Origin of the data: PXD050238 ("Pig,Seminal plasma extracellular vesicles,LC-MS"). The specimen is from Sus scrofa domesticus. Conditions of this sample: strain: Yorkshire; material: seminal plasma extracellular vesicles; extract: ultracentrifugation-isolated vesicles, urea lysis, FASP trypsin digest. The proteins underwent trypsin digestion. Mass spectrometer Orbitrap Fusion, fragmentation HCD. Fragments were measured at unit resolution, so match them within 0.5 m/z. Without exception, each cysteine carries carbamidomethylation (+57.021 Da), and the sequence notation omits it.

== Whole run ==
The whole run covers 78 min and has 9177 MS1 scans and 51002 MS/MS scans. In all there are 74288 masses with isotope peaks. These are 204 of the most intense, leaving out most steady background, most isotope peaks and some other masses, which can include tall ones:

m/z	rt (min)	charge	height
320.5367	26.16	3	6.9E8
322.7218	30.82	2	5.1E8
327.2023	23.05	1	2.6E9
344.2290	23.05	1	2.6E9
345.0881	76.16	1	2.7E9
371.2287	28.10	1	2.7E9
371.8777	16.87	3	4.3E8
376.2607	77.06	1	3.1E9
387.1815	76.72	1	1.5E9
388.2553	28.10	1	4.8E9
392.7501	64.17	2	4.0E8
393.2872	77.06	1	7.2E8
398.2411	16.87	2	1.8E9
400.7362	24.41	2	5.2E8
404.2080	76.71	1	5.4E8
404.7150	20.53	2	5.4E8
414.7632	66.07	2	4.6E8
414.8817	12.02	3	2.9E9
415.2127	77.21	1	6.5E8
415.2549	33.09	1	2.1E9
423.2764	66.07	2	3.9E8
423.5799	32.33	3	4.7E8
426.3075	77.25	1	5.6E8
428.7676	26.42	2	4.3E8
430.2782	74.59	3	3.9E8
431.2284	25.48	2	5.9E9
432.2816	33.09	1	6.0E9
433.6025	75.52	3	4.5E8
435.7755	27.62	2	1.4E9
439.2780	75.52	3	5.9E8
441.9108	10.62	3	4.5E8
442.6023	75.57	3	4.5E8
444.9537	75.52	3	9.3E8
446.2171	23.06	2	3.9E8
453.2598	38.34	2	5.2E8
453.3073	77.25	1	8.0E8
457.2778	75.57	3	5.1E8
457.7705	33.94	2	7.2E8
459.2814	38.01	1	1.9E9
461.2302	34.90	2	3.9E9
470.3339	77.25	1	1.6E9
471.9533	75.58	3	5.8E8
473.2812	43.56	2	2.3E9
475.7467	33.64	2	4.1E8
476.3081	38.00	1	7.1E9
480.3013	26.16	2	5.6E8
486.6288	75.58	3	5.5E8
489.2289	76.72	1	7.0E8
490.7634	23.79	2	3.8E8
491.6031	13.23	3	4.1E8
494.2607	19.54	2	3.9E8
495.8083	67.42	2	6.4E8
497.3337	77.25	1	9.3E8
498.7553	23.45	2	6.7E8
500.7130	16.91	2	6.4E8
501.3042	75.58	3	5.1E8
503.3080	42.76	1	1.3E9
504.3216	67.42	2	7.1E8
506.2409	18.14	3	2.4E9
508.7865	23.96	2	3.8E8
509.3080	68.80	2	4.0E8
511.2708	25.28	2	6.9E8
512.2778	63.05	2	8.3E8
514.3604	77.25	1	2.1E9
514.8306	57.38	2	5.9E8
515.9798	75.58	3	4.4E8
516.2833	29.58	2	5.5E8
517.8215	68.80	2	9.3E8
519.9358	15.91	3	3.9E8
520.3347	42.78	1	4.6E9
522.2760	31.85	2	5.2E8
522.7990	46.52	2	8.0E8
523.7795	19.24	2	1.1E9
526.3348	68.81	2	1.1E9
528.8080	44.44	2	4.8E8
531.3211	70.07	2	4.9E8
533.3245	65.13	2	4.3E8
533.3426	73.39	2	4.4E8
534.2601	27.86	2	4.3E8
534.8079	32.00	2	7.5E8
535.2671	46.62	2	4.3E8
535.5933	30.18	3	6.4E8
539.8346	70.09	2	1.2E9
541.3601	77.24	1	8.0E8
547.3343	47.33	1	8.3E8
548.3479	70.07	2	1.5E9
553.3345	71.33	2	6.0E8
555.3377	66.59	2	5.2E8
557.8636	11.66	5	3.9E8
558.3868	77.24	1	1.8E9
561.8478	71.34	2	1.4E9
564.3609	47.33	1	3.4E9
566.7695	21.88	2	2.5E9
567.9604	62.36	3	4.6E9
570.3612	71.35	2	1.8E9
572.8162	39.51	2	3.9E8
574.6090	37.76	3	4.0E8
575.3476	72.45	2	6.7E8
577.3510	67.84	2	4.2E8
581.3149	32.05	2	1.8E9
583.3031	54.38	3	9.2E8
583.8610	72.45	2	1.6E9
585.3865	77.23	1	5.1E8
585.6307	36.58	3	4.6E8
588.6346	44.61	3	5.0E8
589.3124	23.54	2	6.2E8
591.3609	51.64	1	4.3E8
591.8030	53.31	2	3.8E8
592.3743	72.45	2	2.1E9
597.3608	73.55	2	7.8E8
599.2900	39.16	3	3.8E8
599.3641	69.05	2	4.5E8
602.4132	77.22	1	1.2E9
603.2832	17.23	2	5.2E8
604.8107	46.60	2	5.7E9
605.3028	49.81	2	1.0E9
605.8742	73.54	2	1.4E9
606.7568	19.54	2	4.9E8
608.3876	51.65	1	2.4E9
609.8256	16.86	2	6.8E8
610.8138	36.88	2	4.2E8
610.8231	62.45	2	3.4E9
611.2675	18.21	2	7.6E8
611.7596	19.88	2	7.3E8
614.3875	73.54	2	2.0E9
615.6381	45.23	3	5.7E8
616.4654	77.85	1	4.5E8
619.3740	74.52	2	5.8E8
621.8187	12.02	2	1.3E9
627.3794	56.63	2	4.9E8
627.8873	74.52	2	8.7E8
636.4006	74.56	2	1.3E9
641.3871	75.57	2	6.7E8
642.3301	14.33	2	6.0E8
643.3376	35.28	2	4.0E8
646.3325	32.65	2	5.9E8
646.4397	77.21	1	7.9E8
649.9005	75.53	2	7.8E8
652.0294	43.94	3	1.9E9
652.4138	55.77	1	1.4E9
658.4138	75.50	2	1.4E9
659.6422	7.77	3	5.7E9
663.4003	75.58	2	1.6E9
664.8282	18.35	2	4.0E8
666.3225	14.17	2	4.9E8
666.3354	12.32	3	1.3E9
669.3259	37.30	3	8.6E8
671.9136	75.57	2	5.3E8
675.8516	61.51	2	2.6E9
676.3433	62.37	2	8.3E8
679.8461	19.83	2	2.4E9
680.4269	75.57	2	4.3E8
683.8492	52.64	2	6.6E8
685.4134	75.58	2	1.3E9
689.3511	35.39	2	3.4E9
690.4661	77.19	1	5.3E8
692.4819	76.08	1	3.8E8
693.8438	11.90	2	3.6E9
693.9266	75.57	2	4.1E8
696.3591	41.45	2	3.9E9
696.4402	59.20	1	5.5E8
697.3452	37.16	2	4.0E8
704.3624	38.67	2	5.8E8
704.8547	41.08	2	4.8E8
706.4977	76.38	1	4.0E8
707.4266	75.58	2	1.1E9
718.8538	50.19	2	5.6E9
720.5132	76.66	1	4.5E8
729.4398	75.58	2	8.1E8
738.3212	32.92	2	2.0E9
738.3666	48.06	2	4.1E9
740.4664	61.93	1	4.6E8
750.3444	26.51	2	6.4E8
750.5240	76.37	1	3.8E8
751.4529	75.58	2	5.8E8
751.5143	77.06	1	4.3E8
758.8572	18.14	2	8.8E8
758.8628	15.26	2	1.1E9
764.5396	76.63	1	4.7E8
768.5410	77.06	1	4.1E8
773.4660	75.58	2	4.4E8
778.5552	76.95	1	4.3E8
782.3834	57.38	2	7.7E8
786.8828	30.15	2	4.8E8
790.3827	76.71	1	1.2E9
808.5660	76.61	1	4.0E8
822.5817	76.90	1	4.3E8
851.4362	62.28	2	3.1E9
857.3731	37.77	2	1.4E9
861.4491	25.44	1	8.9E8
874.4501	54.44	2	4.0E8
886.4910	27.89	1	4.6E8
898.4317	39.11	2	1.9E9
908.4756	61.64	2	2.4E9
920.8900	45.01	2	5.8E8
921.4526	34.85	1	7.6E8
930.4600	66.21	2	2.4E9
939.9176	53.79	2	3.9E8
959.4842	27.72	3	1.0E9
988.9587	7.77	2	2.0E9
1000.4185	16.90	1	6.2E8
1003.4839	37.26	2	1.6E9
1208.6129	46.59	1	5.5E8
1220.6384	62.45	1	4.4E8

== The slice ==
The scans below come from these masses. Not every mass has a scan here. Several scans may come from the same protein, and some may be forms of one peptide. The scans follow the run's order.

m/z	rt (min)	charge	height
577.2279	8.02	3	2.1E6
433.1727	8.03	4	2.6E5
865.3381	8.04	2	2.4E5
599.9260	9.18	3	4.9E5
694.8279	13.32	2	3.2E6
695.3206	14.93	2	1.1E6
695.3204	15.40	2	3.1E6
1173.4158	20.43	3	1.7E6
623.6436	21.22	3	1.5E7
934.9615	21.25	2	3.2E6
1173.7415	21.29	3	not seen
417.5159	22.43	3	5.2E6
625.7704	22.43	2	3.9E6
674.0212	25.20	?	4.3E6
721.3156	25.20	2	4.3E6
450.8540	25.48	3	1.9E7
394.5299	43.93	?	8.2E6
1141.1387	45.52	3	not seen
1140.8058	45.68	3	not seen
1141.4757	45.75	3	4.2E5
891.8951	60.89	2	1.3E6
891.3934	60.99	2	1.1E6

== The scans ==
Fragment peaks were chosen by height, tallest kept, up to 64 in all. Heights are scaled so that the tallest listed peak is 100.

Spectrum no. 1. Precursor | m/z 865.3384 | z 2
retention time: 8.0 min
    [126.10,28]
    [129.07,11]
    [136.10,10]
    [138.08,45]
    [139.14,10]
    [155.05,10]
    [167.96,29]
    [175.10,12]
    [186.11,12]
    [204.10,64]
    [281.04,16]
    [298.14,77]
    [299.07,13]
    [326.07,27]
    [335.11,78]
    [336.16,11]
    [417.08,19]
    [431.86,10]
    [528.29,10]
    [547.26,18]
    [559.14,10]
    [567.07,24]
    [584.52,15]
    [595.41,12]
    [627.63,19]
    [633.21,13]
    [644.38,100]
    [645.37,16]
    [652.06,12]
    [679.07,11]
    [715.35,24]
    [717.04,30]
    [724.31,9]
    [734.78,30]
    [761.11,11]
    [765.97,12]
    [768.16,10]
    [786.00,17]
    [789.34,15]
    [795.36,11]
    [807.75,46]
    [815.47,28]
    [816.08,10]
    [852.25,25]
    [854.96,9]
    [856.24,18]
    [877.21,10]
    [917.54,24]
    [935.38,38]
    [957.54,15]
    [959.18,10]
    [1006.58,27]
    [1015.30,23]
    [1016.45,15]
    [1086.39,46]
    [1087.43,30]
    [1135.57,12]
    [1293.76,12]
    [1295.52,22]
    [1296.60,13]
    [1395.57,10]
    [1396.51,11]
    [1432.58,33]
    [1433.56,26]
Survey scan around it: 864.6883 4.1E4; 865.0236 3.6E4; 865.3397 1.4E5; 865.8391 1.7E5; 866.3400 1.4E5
Best candidate: HCHCEAGYAPPDCR
Certainty: 99%
Competing matches: -
From: Disintegrin and metalloproteinase domain-containing protein 9 (A0A287AE08)
Annotated peaks:
136.10: imm Y
175.10: y1
298.14: b2
335.11: y2
417.08: b3-H2O
547.26: y4
644.38: y5
645.37: y5 13C
715.35: y6
717.04: y12²⁺
724.31: b5
795.36: b6
852.25: b7
856.24: p-H2O²⁺
935.38: y8
1006.58: y9
1015.30: b8
1016.45: b8 13C
1086.39: b9
1087.43: b9 13C
1135.57: y10
1295.52: y11
1296.60: y11 13C
1395.57: b12
1396.51: b12 13C
1432.58: y12
1433.56: y12 13C

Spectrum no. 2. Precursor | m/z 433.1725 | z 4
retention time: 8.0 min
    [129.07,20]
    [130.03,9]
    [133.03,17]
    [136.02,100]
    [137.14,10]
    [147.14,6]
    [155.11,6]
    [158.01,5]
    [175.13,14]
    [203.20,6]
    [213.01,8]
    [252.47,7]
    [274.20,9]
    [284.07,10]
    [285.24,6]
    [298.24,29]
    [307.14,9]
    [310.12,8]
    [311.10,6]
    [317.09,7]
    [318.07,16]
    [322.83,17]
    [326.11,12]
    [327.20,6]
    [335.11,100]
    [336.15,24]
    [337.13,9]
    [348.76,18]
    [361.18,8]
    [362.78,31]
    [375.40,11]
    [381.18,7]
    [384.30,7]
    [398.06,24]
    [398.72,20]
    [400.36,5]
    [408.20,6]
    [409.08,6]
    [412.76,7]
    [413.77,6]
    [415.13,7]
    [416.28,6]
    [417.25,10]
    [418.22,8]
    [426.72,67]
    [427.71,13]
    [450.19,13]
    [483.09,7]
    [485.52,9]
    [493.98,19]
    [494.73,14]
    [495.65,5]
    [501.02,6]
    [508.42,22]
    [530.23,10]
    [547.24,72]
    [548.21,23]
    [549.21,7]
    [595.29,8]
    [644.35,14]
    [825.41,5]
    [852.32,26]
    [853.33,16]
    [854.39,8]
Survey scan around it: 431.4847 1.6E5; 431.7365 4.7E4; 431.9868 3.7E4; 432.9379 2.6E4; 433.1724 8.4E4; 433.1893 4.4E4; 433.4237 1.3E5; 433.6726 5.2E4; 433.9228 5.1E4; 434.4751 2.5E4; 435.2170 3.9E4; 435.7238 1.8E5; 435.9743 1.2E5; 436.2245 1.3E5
The same neutral mass as scan 1, at another charge and at about the same time. The peaks in common include that scan's b7, y1, y2, y4 and y5.
Best candidate: HCHCEAGYAPPDCR
Certainty: 99%
Competing matches: -
From: Disintegrin and metalloproteinase domain-containing protein 9 (A0A287AE08)
Annotated peaks:
136.02: imm Y
175.13: y1
274.20: y4²⁺
298.24: b4²⁺ or b2
322.83: y5²⁺
335.11: y2
362.78: b5²⁺ or b9³⁺
398.06: b6²⁺
417.25: b3-H2O
426.72: b7²⁺
450.19: y3
494.73: y9-H2O²⁺
508.42: b8²⁺
530.23: y4-NH3
547.24: y4
548.21: y4 13C
595.29: b4
644.35: y5
852.32: b7
853.33: b7 13C

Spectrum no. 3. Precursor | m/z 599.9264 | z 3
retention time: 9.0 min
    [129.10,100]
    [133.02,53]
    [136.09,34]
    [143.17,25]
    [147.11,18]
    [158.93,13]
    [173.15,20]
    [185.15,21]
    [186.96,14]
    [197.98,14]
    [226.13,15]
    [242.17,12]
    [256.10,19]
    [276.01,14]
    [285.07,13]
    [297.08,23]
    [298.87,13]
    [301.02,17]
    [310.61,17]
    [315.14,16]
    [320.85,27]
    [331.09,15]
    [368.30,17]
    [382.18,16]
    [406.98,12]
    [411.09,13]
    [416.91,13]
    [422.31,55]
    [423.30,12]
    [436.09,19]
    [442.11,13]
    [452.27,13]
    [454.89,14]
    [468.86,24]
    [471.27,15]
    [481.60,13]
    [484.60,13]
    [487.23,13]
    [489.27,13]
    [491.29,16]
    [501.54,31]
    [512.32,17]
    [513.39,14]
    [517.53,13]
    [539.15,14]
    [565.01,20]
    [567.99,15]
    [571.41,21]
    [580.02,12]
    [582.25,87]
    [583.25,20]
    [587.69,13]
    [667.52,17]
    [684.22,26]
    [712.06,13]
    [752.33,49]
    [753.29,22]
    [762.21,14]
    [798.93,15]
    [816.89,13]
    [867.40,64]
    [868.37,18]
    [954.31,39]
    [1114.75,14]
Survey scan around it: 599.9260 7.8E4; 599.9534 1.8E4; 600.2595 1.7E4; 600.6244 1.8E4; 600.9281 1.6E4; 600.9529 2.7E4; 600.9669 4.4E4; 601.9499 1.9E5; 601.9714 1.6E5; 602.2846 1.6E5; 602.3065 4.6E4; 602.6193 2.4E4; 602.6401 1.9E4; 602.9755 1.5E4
Best candidate: LKQNAECSDGLCCDK
Certainty: 99%
Competing matches: -
From: Disintegrin and metalloproteinase domain-containing protein 9 (A0A287AE08)
Annotated peaks:
129.10: y1-H2O
147.11: y1
242.17: b2
422.31: y3
423.30: y3 13C
582.25: y4
583.25: y4 13C
752.33: y6
753.29: y6 13C
867.40: y7
868.37: y7 13C
954.31: y8

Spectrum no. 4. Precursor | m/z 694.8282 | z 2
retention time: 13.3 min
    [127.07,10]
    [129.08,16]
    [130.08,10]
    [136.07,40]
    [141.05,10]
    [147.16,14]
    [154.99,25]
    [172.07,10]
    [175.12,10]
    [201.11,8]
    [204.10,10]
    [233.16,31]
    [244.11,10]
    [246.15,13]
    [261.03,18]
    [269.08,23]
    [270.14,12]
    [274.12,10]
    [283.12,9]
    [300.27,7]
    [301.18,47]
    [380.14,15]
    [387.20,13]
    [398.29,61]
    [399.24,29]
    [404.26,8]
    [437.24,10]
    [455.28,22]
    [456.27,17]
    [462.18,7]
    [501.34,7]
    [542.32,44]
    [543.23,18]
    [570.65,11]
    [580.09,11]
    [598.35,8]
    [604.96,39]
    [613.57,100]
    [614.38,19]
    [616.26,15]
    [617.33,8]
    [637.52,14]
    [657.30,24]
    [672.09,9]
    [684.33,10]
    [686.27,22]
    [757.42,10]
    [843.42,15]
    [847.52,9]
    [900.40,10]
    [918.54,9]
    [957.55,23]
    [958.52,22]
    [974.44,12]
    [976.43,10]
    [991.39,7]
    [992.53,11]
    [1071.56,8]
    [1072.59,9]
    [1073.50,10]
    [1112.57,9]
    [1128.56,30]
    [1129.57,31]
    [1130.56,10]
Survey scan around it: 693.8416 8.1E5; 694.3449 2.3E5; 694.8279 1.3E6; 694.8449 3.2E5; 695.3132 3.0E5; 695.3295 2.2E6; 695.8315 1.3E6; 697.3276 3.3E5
Best candidate: YPGNGGSVDSGPPGK
Certainty: 99%
Competing matches: -
From: Disintegrin and metalloproteinase domain-containing protein 9 (A0A287AE08)
Annotated peaks:
129.08: y1-H2O
147.16: y1
204.10: y2
233.16: a2
261.03: b2
283.12: y3-H2O
300.27: b3-H2O
301.18: y3
380.14: y4-H2O
398.29: y4
404.26: a4
437.24: y5-H2O
455.28: y5
542.32: y6
543.23: y6 13C
613.57: y14²⁺
616.26: b7-NH3
617.33: b7-NH3 13C
657.30: y7
843.42: y9
847.52: b9
900.40: y10
957.55: y11
974.44: b11-NH3
991.39: b11
1071.56: y12
1128.56: y13

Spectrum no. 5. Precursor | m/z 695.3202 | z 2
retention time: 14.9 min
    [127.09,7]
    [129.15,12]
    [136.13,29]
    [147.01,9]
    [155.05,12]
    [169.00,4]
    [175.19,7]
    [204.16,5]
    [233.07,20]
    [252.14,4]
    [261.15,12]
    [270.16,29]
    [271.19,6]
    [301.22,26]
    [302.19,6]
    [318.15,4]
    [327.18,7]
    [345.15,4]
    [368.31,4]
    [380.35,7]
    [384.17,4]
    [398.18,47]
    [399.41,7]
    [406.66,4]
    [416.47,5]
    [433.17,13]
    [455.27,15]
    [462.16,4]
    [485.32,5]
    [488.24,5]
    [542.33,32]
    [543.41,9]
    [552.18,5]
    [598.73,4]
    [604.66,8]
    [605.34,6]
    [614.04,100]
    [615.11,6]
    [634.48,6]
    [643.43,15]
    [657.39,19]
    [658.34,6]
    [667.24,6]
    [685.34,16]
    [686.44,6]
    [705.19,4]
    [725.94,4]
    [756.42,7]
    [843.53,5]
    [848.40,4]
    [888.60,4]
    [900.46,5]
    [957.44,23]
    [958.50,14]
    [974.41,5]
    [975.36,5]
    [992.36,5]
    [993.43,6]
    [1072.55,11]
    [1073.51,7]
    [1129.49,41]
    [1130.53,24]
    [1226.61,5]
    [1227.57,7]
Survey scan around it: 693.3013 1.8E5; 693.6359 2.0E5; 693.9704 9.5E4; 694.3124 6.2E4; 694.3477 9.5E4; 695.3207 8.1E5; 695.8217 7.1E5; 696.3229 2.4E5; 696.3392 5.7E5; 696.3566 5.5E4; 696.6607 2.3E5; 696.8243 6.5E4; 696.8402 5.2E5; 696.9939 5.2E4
Against scan 4, the neutral mass is about 0.98 Da heavier. Recurring here: that scan's y4, y5, y6, y7, y9, y10, y11 and y14²⁺.
Best candidate: YPGN(+0.98)GGSVDSGPPGK
Certainty: 99%
Competing matches: -
From: Disintegrin and metalloproteinase domain-containing protein 9 (A0A287AE08)
Annotated peaks:
129.15: y1-H2O
147.01: y1
204.16: y2
233.07: a2
261.15: b2
301.22: y3
318.15: b3
398.18: y4
433.17: b4
455.27: y5
462.16: a5
542.33: y6
543.41: y6 13C
614.04: y14²⁺
657.39: y7
658.34: y7 13C
756.42: y8
843.53: y9
848.40: b9
900.46: y10
957.44: y11
958.50: y11 13C
974.41: b11-H2O
992.36: b11
1072.55: y12
1073.51: y12 13C
1129.49: y13
1130.53: y13 13C

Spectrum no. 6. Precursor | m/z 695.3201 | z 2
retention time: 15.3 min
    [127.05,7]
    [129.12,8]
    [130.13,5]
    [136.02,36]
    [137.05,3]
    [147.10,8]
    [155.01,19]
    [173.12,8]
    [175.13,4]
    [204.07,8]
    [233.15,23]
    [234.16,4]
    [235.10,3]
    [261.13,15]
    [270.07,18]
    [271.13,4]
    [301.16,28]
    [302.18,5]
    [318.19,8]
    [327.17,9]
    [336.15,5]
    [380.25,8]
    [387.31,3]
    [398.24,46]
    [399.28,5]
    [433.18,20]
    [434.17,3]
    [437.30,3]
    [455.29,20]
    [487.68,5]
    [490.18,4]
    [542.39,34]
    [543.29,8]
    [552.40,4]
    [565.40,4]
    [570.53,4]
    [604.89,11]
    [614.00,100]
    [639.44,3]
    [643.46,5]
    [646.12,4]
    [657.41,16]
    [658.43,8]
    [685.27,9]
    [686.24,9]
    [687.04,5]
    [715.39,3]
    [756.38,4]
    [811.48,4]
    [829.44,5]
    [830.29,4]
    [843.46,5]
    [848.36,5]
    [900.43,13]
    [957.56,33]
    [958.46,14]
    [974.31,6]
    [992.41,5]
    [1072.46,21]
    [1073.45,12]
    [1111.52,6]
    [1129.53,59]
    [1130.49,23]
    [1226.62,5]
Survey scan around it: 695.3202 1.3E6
The same precursor as scan 5 and at about the same time. The peaks in common include that scan's y7, y8, y9, y10, y11, y12, y13 and y14²⁺.
Best candidate: YPGN(+0.98)GGSVDSGPPGK
Certainty: 99%
Competing matches: -
From: Disintegrin and metalloproteinase domain-containing protein 9 (A0A287AE08)
Annotated peaks:
129.12: y1-H2O
147.10: y1
204.07: y2
233.15: a2
261.13: b2
301.16: y3
318.19: b3
380.25: y4-H2O
398.24: y4
399.28: y4 13C
433.18: b4
434.17: b4 13C
437.30: y5-H2O
455.29: y5
490.18: b5
542.39: y6
543.29: y6 13C
565.40: y13²⁺
604.89: y14-H2O²⁺
614.00: y14²⁺
639.44: y7-H2O
657.41: y7
658.43: y7 13C
686.24: p-H2O²⁺
715.39: b8-H2O
756.38: y8
843.46: y9
848.36: b9
900.43: y10
957.56: y11
958.46: y11 13C
974.31: b11-H2O
992.41: b11
1072.46: y12
1073.45: y12 13C
1111.52: y13-H2O
1129.53: y13
1130.49: y13 13C
1226.62: y14

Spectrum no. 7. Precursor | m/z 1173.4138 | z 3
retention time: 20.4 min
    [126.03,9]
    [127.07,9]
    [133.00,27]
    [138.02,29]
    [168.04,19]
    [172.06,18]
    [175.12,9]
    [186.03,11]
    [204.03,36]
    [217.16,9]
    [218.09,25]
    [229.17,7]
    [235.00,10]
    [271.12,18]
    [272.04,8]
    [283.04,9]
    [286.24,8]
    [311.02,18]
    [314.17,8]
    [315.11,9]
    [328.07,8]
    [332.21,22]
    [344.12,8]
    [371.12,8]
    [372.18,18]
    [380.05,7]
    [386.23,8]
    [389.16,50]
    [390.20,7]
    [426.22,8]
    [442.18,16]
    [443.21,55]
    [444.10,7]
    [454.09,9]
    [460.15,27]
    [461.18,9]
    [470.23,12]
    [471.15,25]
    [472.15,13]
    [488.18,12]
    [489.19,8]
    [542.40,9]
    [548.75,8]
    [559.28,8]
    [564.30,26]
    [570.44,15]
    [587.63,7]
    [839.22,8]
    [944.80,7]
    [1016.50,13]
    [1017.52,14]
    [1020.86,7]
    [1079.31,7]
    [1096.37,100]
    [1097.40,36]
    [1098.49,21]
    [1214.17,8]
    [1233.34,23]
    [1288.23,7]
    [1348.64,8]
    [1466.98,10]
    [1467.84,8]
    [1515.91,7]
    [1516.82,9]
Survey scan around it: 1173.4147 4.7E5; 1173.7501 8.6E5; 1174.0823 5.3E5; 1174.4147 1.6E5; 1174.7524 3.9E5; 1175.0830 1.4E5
Best candidate: CGNGVVEDDEQCDCGSDCDIHPCCDQTCR
Certainty: 90%
Competing matches: -
From: Disintegrin and metalloproteinase domain-containing protein 9 (A0A287AE08)
Annotated peaks:
133.00: a1
168.04: y2²⁺
175.12: y1
218.09: b2
314.17: b3-H2O
315.11: b3-NH3
332.21: b3
371.12: b4-H2O
372.18: b4-NH3
389.16: b4
390.20: b4 13C
470.23: b5-H2O
471.15: b5-NH3
488.18: b5
548.75: y8²⁺
559.28: a6
564.30: y4
839.22: y6 or b15-H2O²⁺
1079.31: y8-NH3
1096.37: y8
1097.40: y8 13C
1233.34: y9
1466.98: y23²⁺
1515.91: y24²⁺

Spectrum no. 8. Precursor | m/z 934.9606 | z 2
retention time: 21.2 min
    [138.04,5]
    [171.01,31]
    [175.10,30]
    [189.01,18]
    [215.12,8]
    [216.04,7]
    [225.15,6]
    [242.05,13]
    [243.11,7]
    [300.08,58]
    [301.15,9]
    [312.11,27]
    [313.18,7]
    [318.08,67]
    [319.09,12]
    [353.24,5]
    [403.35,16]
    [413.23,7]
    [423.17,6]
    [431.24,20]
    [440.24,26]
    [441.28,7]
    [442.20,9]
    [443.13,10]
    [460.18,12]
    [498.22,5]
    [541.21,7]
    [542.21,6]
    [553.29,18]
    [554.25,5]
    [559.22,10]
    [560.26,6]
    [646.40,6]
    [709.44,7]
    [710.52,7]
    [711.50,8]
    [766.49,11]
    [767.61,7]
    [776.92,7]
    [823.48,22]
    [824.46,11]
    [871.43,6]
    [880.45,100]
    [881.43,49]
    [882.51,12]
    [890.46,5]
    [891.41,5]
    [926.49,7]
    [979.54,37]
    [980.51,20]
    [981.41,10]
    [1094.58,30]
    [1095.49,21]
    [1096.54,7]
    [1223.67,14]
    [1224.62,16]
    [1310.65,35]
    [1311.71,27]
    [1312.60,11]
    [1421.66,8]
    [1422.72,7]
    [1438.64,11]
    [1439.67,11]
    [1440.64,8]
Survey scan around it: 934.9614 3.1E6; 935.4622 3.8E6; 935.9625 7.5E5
Best candidate: STEIQSEDVGGGGVIQHR
Certainty: 99%
Competing matches: -
From: Disintegrin and metalloproteinase domain-containing protein 9 (A0A287AE08)
Annotated peaks:
171.01: b2-H2O
175.10: y1
189.01: b2
300.08: b3-H2O
312.11: y2
318.08: b3
413.23: b4-H2O
423.17: y3-NH3
431.24: b4
440.24: y3
441.28: y3 13C
541.21: b5-H2O
553.29: y4
554.25: y4 13C
559.22: b5
646.40: b6
709.44: y6
766.49: y7
767.61: y7 13C
823.48: y8
824.46: y8 13C
880.45: y9
881.43: y9 13C
890.46: b8
979.54: y10
980.51: y10 13C
1094.58: y11
1095.49: y11 13C
1223.67: y12
1310.65: y13
1311.71: y13 13C
1421.66: y14-NH3
1422.72: y14-NH3 13C
1438.64: y14
1439.67: y14 13C

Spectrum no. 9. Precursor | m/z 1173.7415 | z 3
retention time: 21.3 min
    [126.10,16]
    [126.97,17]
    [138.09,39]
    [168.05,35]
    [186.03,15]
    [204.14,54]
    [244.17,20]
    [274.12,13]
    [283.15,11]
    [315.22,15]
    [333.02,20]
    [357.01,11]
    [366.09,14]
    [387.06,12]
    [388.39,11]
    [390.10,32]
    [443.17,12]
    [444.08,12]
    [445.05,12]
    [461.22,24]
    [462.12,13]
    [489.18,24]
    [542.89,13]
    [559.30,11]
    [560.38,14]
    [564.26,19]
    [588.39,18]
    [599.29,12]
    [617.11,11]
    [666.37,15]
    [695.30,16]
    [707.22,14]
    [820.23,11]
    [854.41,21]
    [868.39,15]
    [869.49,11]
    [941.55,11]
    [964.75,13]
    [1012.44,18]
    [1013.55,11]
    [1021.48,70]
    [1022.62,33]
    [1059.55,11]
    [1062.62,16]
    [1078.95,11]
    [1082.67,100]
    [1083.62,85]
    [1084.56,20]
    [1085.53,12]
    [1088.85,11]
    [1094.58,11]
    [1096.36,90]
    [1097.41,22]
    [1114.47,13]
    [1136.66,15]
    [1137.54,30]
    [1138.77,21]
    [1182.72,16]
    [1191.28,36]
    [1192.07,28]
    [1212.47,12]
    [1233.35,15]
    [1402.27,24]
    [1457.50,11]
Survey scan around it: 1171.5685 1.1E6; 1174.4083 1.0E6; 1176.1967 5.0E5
Against scan 7, the neutral mass is about 0.98 Da heavier. Recurring here: scan 7's y2²⁺, y4, y8 and y9.
Best candidate: CGN(+0.98)GVVEDDEQCDCGSDCDIHPCCDQTCR
Certainty: 90%
Competing matches: -
From: Disintegrin and metalloproteinase domain-containing protein 9 (A0A287AE08)
Annotated peaks:
168.05: y2²⁺
333.02: b3
390.10: b4
461.22: a5
489.18: b5
564.26: y4
588.39: b6
820.23: b14²⁺
1096.36: y8
1097.41: y8 13C
1212.47: b21²⁺
1233.35: y9
1402.27: y22²⁺
1457.50: y23-H2O²⁺

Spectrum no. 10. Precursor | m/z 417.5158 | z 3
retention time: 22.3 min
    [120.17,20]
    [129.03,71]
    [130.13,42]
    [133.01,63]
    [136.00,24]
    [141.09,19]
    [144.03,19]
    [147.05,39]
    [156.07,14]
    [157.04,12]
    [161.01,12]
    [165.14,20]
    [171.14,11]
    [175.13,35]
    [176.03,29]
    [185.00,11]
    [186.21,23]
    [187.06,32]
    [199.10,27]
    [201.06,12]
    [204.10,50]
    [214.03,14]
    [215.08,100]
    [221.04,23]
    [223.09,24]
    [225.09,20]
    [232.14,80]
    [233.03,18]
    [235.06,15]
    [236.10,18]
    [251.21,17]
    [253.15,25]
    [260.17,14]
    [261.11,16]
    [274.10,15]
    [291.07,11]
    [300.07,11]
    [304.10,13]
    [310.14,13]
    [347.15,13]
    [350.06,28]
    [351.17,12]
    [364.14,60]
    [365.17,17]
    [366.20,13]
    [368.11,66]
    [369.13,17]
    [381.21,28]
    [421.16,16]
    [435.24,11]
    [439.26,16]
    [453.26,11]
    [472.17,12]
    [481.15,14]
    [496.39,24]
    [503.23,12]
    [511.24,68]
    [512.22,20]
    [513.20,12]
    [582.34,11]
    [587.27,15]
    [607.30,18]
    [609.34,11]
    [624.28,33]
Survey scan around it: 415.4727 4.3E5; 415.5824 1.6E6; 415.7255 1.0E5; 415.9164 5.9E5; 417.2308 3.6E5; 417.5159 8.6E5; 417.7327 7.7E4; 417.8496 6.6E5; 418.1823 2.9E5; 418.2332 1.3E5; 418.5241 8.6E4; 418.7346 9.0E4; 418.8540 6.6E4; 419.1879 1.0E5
Best candidate: CVDDHIFCGK
Certainty: 99%
Competing matches: -
From: Disintegrin and metalloproteinase domain-containing protein 9 (A0A287AE08)
Annotated peaks:
129.03: y1-H2O
133.01: a1
147.05: y1
204.10: y2
232.14: a2
260.17: b2
347.15: a3 or y3-NH3
364.14: y3
365.17: y3 13C
381.21: y6²⁺
496.39: y8²⁺
511.24: y4
512.22: y4 13C
624.28: y5

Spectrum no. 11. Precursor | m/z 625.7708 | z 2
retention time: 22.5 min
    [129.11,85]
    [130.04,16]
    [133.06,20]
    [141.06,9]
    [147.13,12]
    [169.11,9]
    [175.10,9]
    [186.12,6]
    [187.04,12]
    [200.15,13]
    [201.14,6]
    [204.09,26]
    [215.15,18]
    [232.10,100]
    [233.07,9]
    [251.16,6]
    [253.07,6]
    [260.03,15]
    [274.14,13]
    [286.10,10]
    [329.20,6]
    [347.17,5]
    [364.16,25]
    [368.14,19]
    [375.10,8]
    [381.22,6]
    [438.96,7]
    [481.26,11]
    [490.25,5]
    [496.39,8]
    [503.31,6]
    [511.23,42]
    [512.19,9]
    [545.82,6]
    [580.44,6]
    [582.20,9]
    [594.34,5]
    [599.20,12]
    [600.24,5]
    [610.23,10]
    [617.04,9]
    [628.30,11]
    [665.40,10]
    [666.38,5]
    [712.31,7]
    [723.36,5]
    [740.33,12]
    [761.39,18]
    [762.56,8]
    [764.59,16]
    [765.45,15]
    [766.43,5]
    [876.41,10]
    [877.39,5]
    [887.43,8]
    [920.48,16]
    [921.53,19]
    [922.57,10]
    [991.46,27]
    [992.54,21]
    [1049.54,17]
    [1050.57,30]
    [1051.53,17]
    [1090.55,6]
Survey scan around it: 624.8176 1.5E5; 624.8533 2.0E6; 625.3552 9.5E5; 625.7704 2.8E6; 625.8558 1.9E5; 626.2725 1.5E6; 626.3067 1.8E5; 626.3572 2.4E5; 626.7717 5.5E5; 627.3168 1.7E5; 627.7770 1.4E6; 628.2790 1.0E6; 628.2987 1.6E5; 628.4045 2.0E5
The same neutral mass as scan 10, in a different charge state and at about the same time. Shared peaks include that scan's b2, y1, y2, y3, y4, y6²⁺ and y8²⁺.
Best candidate: CVDDHIFCGK
Certainty: 99%
Competing matches: -
From: Disintegrin and metalloproteinase domain-containing protein 9 (A0A287AE08)
Annotated peaks:
129.11: y1-H2O
133.06: a1
147.13: y1
186.12: y2-H2O
187.04: y2-NH3
204.09: y2
232.10: a2
260.03: b2
364.16: y3
375.10: b3
381.22: y6²⁺
438.96: y7²⁺
490.25: b4
496.39: y8²⁺
511.23: y4
512.19: y4 13C
545.82: y9²⁺
599.20: a5
617.04: p-H2O²⁺
712.31: a6
740.33: b6
761.39: y6
762.56: y6 13C
876.41: y7
877.39: y7 13C
887.43: b7
991.46: y8
992.54: y8 13C
1090.55: y9

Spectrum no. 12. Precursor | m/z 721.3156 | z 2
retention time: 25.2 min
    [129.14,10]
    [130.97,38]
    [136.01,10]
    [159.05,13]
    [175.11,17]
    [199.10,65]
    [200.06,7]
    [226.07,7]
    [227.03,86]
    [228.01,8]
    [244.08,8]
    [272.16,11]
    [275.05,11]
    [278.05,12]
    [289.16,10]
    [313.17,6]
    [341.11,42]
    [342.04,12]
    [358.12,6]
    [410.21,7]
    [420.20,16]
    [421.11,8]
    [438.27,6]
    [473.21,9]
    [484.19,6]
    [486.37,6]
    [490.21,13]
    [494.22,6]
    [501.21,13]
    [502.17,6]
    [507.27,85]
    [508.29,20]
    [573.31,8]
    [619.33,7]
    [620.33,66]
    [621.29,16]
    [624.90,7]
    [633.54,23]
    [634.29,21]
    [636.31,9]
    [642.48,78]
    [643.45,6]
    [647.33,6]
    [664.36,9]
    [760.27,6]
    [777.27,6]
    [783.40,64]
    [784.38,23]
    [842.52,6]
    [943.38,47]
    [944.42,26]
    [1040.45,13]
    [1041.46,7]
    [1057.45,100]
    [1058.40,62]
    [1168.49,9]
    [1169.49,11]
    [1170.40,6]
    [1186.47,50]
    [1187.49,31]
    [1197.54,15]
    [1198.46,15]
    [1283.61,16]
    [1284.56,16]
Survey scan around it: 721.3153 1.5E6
Best candidate: SAPENCYISMNR
Certainty: 99%
Competing matches: -
From: Disintegrin and metalloproteinase domain-containing protein 9 (A0A287AE08)
Annotated peaks:
130.97: a2
136.01: imm Y
159.05: b2
175.11: y1
272.16: y2-NH3
289.16: y2
420.20: y3
490.21: y4-NH3
507.27: y4
508.29: y4 13C
620.33: y5
621.29: y5 13C
642.48: y10²⁺
783.40: y6
784.38: y6 13C
943.38: y7
944.42: y7 13C
1040.45: y8-NH3
1041.46: y8-NH3 13C
1057.45: y8
1058.40: y8 13C
1168.49: y9-H2O
1169.49: y9-NH3
1170.40: y9-NH3 13C
1186.47: y9
1187.49: y9 13C
1283.61: y10
1284.56: y10 13C

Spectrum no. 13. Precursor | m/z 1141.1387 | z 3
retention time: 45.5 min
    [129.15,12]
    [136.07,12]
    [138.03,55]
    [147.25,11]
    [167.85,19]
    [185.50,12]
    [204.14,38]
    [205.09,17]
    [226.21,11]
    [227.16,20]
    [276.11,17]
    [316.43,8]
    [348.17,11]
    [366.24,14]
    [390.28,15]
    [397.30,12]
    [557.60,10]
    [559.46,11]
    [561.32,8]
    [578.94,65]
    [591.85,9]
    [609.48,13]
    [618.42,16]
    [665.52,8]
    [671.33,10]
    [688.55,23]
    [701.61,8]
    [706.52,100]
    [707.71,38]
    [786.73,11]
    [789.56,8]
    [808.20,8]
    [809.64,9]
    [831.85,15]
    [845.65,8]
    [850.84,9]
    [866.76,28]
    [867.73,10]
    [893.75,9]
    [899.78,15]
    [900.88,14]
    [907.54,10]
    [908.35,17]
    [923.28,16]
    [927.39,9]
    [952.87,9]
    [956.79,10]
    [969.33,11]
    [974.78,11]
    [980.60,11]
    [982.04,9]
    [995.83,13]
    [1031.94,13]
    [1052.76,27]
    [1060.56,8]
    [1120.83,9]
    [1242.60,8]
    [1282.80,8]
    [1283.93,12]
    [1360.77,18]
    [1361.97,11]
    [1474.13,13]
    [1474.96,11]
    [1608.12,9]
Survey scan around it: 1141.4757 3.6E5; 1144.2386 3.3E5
Best candidate: GFPCRPALGECDLPEYCDGSSGECPPDSYK with an M+1 precursor
Certainty: 99%
Competing matches: -
From: Disintegrin and metalloproteinase domain-containing protein 9 (A0A287AE08)
Annotated peaks:
136.07: imm Y
147.25: y1
397.30: y3
609.48: y5
618.42: b5
688.55: y6-H2O
706.52: y6
707.71: y6 13C
786.73: b7
850.84: b15²⁺
866.76: y7
867.73: y7 13C
899.78: b8
923.28: b16-H2O²⁺
956.79: b9
974.78: y17²⁺
995.83: y8
1052.76: y9
1283.93: y12
1360.77: b12

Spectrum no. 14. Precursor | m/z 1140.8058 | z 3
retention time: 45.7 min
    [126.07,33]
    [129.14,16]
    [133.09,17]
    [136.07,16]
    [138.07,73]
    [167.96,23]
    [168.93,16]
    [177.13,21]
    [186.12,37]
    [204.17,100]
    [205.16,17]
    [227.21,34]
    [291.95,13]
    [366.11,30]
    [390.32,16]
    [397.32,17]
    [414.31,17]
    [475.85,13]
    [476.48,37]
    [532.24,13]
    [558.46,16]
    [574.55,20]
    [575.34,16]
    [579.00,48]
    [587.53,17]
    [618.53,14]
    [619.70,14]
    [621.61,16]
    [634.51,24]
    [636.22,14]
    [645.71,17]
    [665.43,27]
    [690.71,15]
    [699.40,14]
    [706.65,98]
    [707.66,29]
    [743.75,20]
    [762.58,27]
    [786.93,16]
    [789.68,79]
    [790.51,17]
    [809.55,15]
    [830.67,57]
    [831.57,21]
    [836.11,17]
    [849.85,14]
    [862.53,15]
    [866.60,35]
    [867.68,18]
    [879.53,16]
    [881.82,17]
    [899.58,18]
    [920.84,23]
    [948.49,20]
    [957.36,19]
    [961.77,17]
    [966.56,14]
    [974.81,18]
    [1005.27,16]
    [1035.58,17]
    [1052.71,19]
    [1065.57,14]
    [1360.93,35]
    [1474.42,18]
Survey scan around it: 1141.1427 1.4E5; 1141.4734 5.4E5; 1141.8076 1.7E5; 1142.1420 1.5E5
Best candidate: GFPCRPALGECDLPEYCDGSSGECPPDSYK
Certainty: 90%
Competing matches: -
From: Disintegrin and metalloproteinase domain-containing protein 9 (A0A287AE08)
Annotated peaks:
136.07: imm Y
397.32: y3
618.53: b5
706.65: y6
707.66: y6 13C
866.60: y7
867.68: y7 13C
881.82: b8-H2O
899.58: b8
974.81: y17²⁺
1035.58: y9-NH3
1052.71: y9
1360.93: b12

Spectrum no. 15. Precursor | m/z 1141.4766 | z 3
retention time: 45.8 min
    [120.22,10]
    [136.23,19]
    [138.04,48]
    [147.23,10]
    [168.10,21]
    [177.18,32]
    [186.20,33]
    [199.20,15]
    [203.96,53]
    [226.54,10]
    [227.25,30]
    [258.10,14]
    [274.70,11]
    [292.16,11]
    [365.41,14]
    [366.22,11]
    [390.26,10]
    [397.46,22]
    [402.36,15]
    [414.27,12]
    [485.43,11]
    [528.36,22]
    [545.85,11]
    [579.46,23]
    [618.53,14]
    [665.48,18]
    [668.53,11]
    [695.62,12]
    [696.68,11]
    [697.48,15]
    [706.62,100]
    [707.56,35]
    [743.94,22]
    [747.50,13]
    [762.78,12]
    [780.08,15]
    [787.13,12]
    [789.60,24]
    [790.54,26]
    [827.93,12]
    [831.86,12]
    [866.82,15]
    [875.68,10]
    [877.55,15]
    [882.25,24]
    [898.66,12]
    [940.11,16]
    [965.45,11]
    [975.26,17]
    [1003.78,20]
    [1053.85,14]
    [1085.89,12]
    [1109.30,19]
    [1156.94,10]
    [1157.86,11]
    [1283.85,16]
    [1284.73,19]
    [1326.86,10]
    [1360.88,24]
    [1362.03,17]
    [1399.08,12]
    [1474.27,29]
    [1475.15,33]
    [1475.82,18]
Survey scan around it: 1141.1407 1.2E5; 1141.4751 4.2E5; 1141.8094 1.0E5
Best candidate: GFPCRPALGECDLPEYCDGSSGECPPDSYK with an M+2 precursor
Certainty: 70%
Competing matches: something else, probability 30%
From: Disintegrin and metalloproteinase domain-containing protein 9 (A0A287AE08), if the peptide is right
Annotated peaks:
120.22: imm F
136.23: imm Y
147.23: y1
177.18: a2
397.46: y3
618.53: b5
697.48: b6-H2O
706.62: y6
707.56: y6 13C
780.08: y14²⁺
866.82: y7
1085.89: b10
1283.85: y12
1360.88: b12
1362.03: b12 13C

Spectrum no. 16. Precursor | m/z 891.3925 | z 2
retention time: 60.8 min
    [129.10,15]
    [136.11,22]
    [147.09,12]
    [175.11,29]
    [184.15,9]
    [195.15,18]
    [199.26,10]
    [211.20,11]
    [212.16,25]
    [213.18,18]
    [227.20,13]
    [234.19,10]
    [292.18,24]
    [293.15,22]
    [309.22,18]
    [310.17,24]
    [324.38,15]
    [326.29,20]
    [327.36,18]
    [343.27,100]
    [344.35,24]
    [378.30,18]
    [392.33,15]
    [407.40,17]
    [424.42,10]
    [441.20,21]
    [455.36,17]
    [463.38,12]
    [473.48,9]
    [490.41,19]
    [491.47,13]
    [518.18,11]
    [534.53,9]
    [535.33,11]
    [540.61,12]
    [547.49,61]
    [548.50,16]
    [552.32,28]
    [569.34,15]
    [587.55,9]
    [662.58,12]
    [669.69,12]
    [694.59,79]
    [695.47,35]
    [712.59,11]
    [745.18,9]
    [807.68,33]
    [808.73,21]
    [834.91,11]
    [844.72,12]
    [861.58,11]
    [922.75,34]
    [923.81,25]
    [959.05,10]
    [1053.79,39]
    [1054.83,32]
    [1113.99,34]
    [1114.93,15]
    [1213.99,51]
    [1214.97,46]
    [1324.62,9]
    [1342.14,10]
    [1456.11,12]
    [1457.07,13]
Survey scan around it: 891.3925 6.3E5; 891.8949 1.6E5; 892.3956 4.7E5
Best candidate: NPDNQCMDIFGFPAR
Certainty: 99%
Competing matches: -
From: Disintegrin and metalloproteinase domain-containing protein 9 (A0A287AE08)
Annotated peaks:
175.11: y1
184.15: a2
195.15: b2-NH3
212.16: b2
309.22: b3-H2O
310.17: b3-NH3
326.29: y3-NH3
343.27: y3
424.42: b4-NH3
441.20: b4
473.48: y4-NH3
490.41: y4
547.49: y5
548.50: y5 13C
552.32: b5-NH3
569.34: b5
694.59: y6
695.47: y6 13C
712.59: b6-NH3
807.68: y7
808.73: y7 13C
922.75: y8
923.81: y8 13C
1053.79: y9
1054.83: y9 13C
1213.99: y10
1214.97: y10 13C

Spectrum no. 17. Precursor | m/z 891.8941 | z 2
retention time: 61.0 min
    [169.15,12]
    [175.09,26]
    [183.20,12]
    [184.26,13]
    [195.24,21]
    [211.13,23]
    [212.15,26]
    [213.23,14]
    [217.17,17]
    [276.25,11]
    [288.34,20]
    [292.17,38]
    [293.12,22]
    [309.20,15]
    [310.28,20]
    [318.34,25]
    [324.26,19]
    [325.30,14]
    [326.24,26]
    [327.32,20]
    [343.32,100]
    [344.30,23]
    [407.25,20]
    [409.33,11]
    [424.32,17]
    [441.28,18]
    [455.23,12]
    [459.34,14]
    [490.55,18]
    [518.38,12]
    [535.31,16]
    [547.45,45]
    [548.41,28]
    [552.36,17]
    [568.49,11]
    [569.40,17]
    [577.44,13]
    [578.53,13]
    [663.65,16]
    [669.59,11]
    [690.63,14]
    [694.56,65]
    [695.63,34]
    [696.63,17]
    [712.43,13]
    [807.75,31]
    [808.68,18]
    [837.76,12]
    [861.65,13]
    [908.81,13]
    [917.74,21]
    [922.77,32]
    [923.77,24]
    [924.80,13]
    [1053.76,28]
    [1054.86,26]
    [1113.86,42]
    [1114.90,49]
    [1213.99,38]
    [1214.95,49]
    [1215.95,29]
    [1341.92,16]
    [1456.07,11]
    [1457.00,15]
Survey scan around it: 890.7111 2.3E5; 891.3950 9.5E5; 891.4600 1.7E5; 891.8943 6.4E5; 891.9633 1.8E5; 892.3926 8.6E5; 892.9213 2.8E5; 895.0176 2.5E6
Best candidate: NPDNQCMDIFGFPAR with an M+1 precursor
Certainty: 99%
Competing matches: -
From: Disintegrin and metalloproteinase domain-containing protein 9 (A0A287AE08)
Annotated peaks:
175.09: y1
184.26: a2
195.24: b2-NH3
212.15: b2
309.20: b3-H2O
310.28: b3-NH3
343.32: y3
424.32: b4-NH3
441.28: b4
490.55: y4
547.45: y5
552.36: b5-NH3
569.40: b5
694.56: y6
695.63: y6 13C
712.43: b6-NH3
807.75: y7
808.68: y7 13C
922.77: y8
1053.76: y9
1213.99: y10
1341.92: y11
1456.07: y12

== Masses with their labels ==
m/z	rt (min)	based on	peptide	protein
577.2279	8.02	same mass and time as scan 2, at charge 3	HCHCEAGYAPPDCR	Disintegrin and metalloproteinase domain-containing protein 9 (A0A287AE08)
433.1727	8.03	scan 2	HCHCEAGYAPPDCR	Disintegrin and metalloproteinase domain-containing protein 9 (A0A287AE08)
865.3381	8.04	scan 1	HCHCEAGYAPPDCR	Disintegrin and metalloproteinase domain-containing protein 9 (A0A287AE08)
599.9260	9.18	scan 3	LKQNAECSDGLCCDK	Disintegrin and metalloproteinase domain-containing protein 9 (A0A287AE08)
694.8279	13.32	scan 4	YPGNGGSVDSGPPGK	Disintegrin and metalloproteinase domain-containing protein 9 (A0A287AE08)
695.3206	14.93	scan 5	YPGN(+0.98)GGSVDSGPPGK	Disintegrin and metalloproteinase domain-containing protein 9 (A0A287AE08)
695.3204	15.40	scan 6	YPGN(+0.98)GGSVDSGPPGK	Disintegrin and metalloproteinase domain-containing protein 9 (A0A287AE08)
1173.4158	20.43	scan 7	CGNGVVEDDEQCDCGSDCDIHPCCDQTCR	Disintegrin and metalloproteinase domain-containing protein 9 (A0A287AE08)
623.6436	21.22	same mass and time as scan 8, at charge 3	STEIQSEDVGGGGVIQHR	Disintegrin and metalloproteinase domain-containing protein 9 (A0A287AE08)
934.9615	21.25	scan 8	STEIQSEDVGGGGVIQHR	Disintegrin and metalloproteinase domain-containing protein 9 (A0A287AE08)
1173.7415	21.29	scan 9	CGN(+0.98)GVVEDDEQCDCGSDCDIHPCCDQTCR	Disintegrin and metalloproteinase domain-containing protein 9 (A0A287AE08)
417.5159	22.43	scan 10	CVDDHIFCGK	Disintegrin and metalloproteinase domain-containing protein 9 (A0A287AE08)
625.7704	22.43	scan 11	CVDDHIFCGK	Disintegrin and metalloproteinase domain-containing protein 9 (A0A287AE08)
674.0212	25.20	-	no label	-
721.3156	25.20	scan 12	SAPENCYISMNR	Disintegrin and metalloproteinase domain-containing protein 9 (A0A287AE08)
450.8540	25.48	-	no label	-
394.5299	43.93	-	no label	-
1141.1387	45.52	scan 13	GFPCRPALGECDLPEYCDGSSGECPPDSYK with an M+1 precursor	Disintegrin and metalloproteinase domain-containing protein 9 (A0A287AE08)
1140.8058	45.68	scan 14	GFPCRPALGECDLPEYCDGSSGECPPDSYK	Disintegrin and metalloproteinase domain-containing protein 9 (A0A287AE08)
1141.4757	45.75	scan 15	GFPCRPALGECDLPEYCDGSSGECPPDSYK with an M+2 precursor (uncertain)	Disintegrin and metalloproteinase domain-containing protein 9 (A0A287AE08), if the peptide is right
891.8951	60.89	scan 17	NPDNQCMDIFGFPAR with an M+1 precursor	Disintegrin and metalloproteinase domain-containing protein 9 (A0A287AE08)
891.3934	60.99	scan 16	NPDNQCMDIFGFPAR	Disintegrin and metalloproteinase domain-containing protein 9 (A0A287AE08)

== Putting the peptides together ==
- Scans 1, 2, 3, 4, 5, 6, 7, 8, 9, 10, 11, 12, 13, 14, 16 and 17: 9 peptides of Disintegrin and metalloproteinase domain-containing protein 9 (A0A287AE08). These scans cover residues 444-487, 494-523, 542-568, 589-598 and 687-733 of its 872 residues. Scan 15 may belong here too.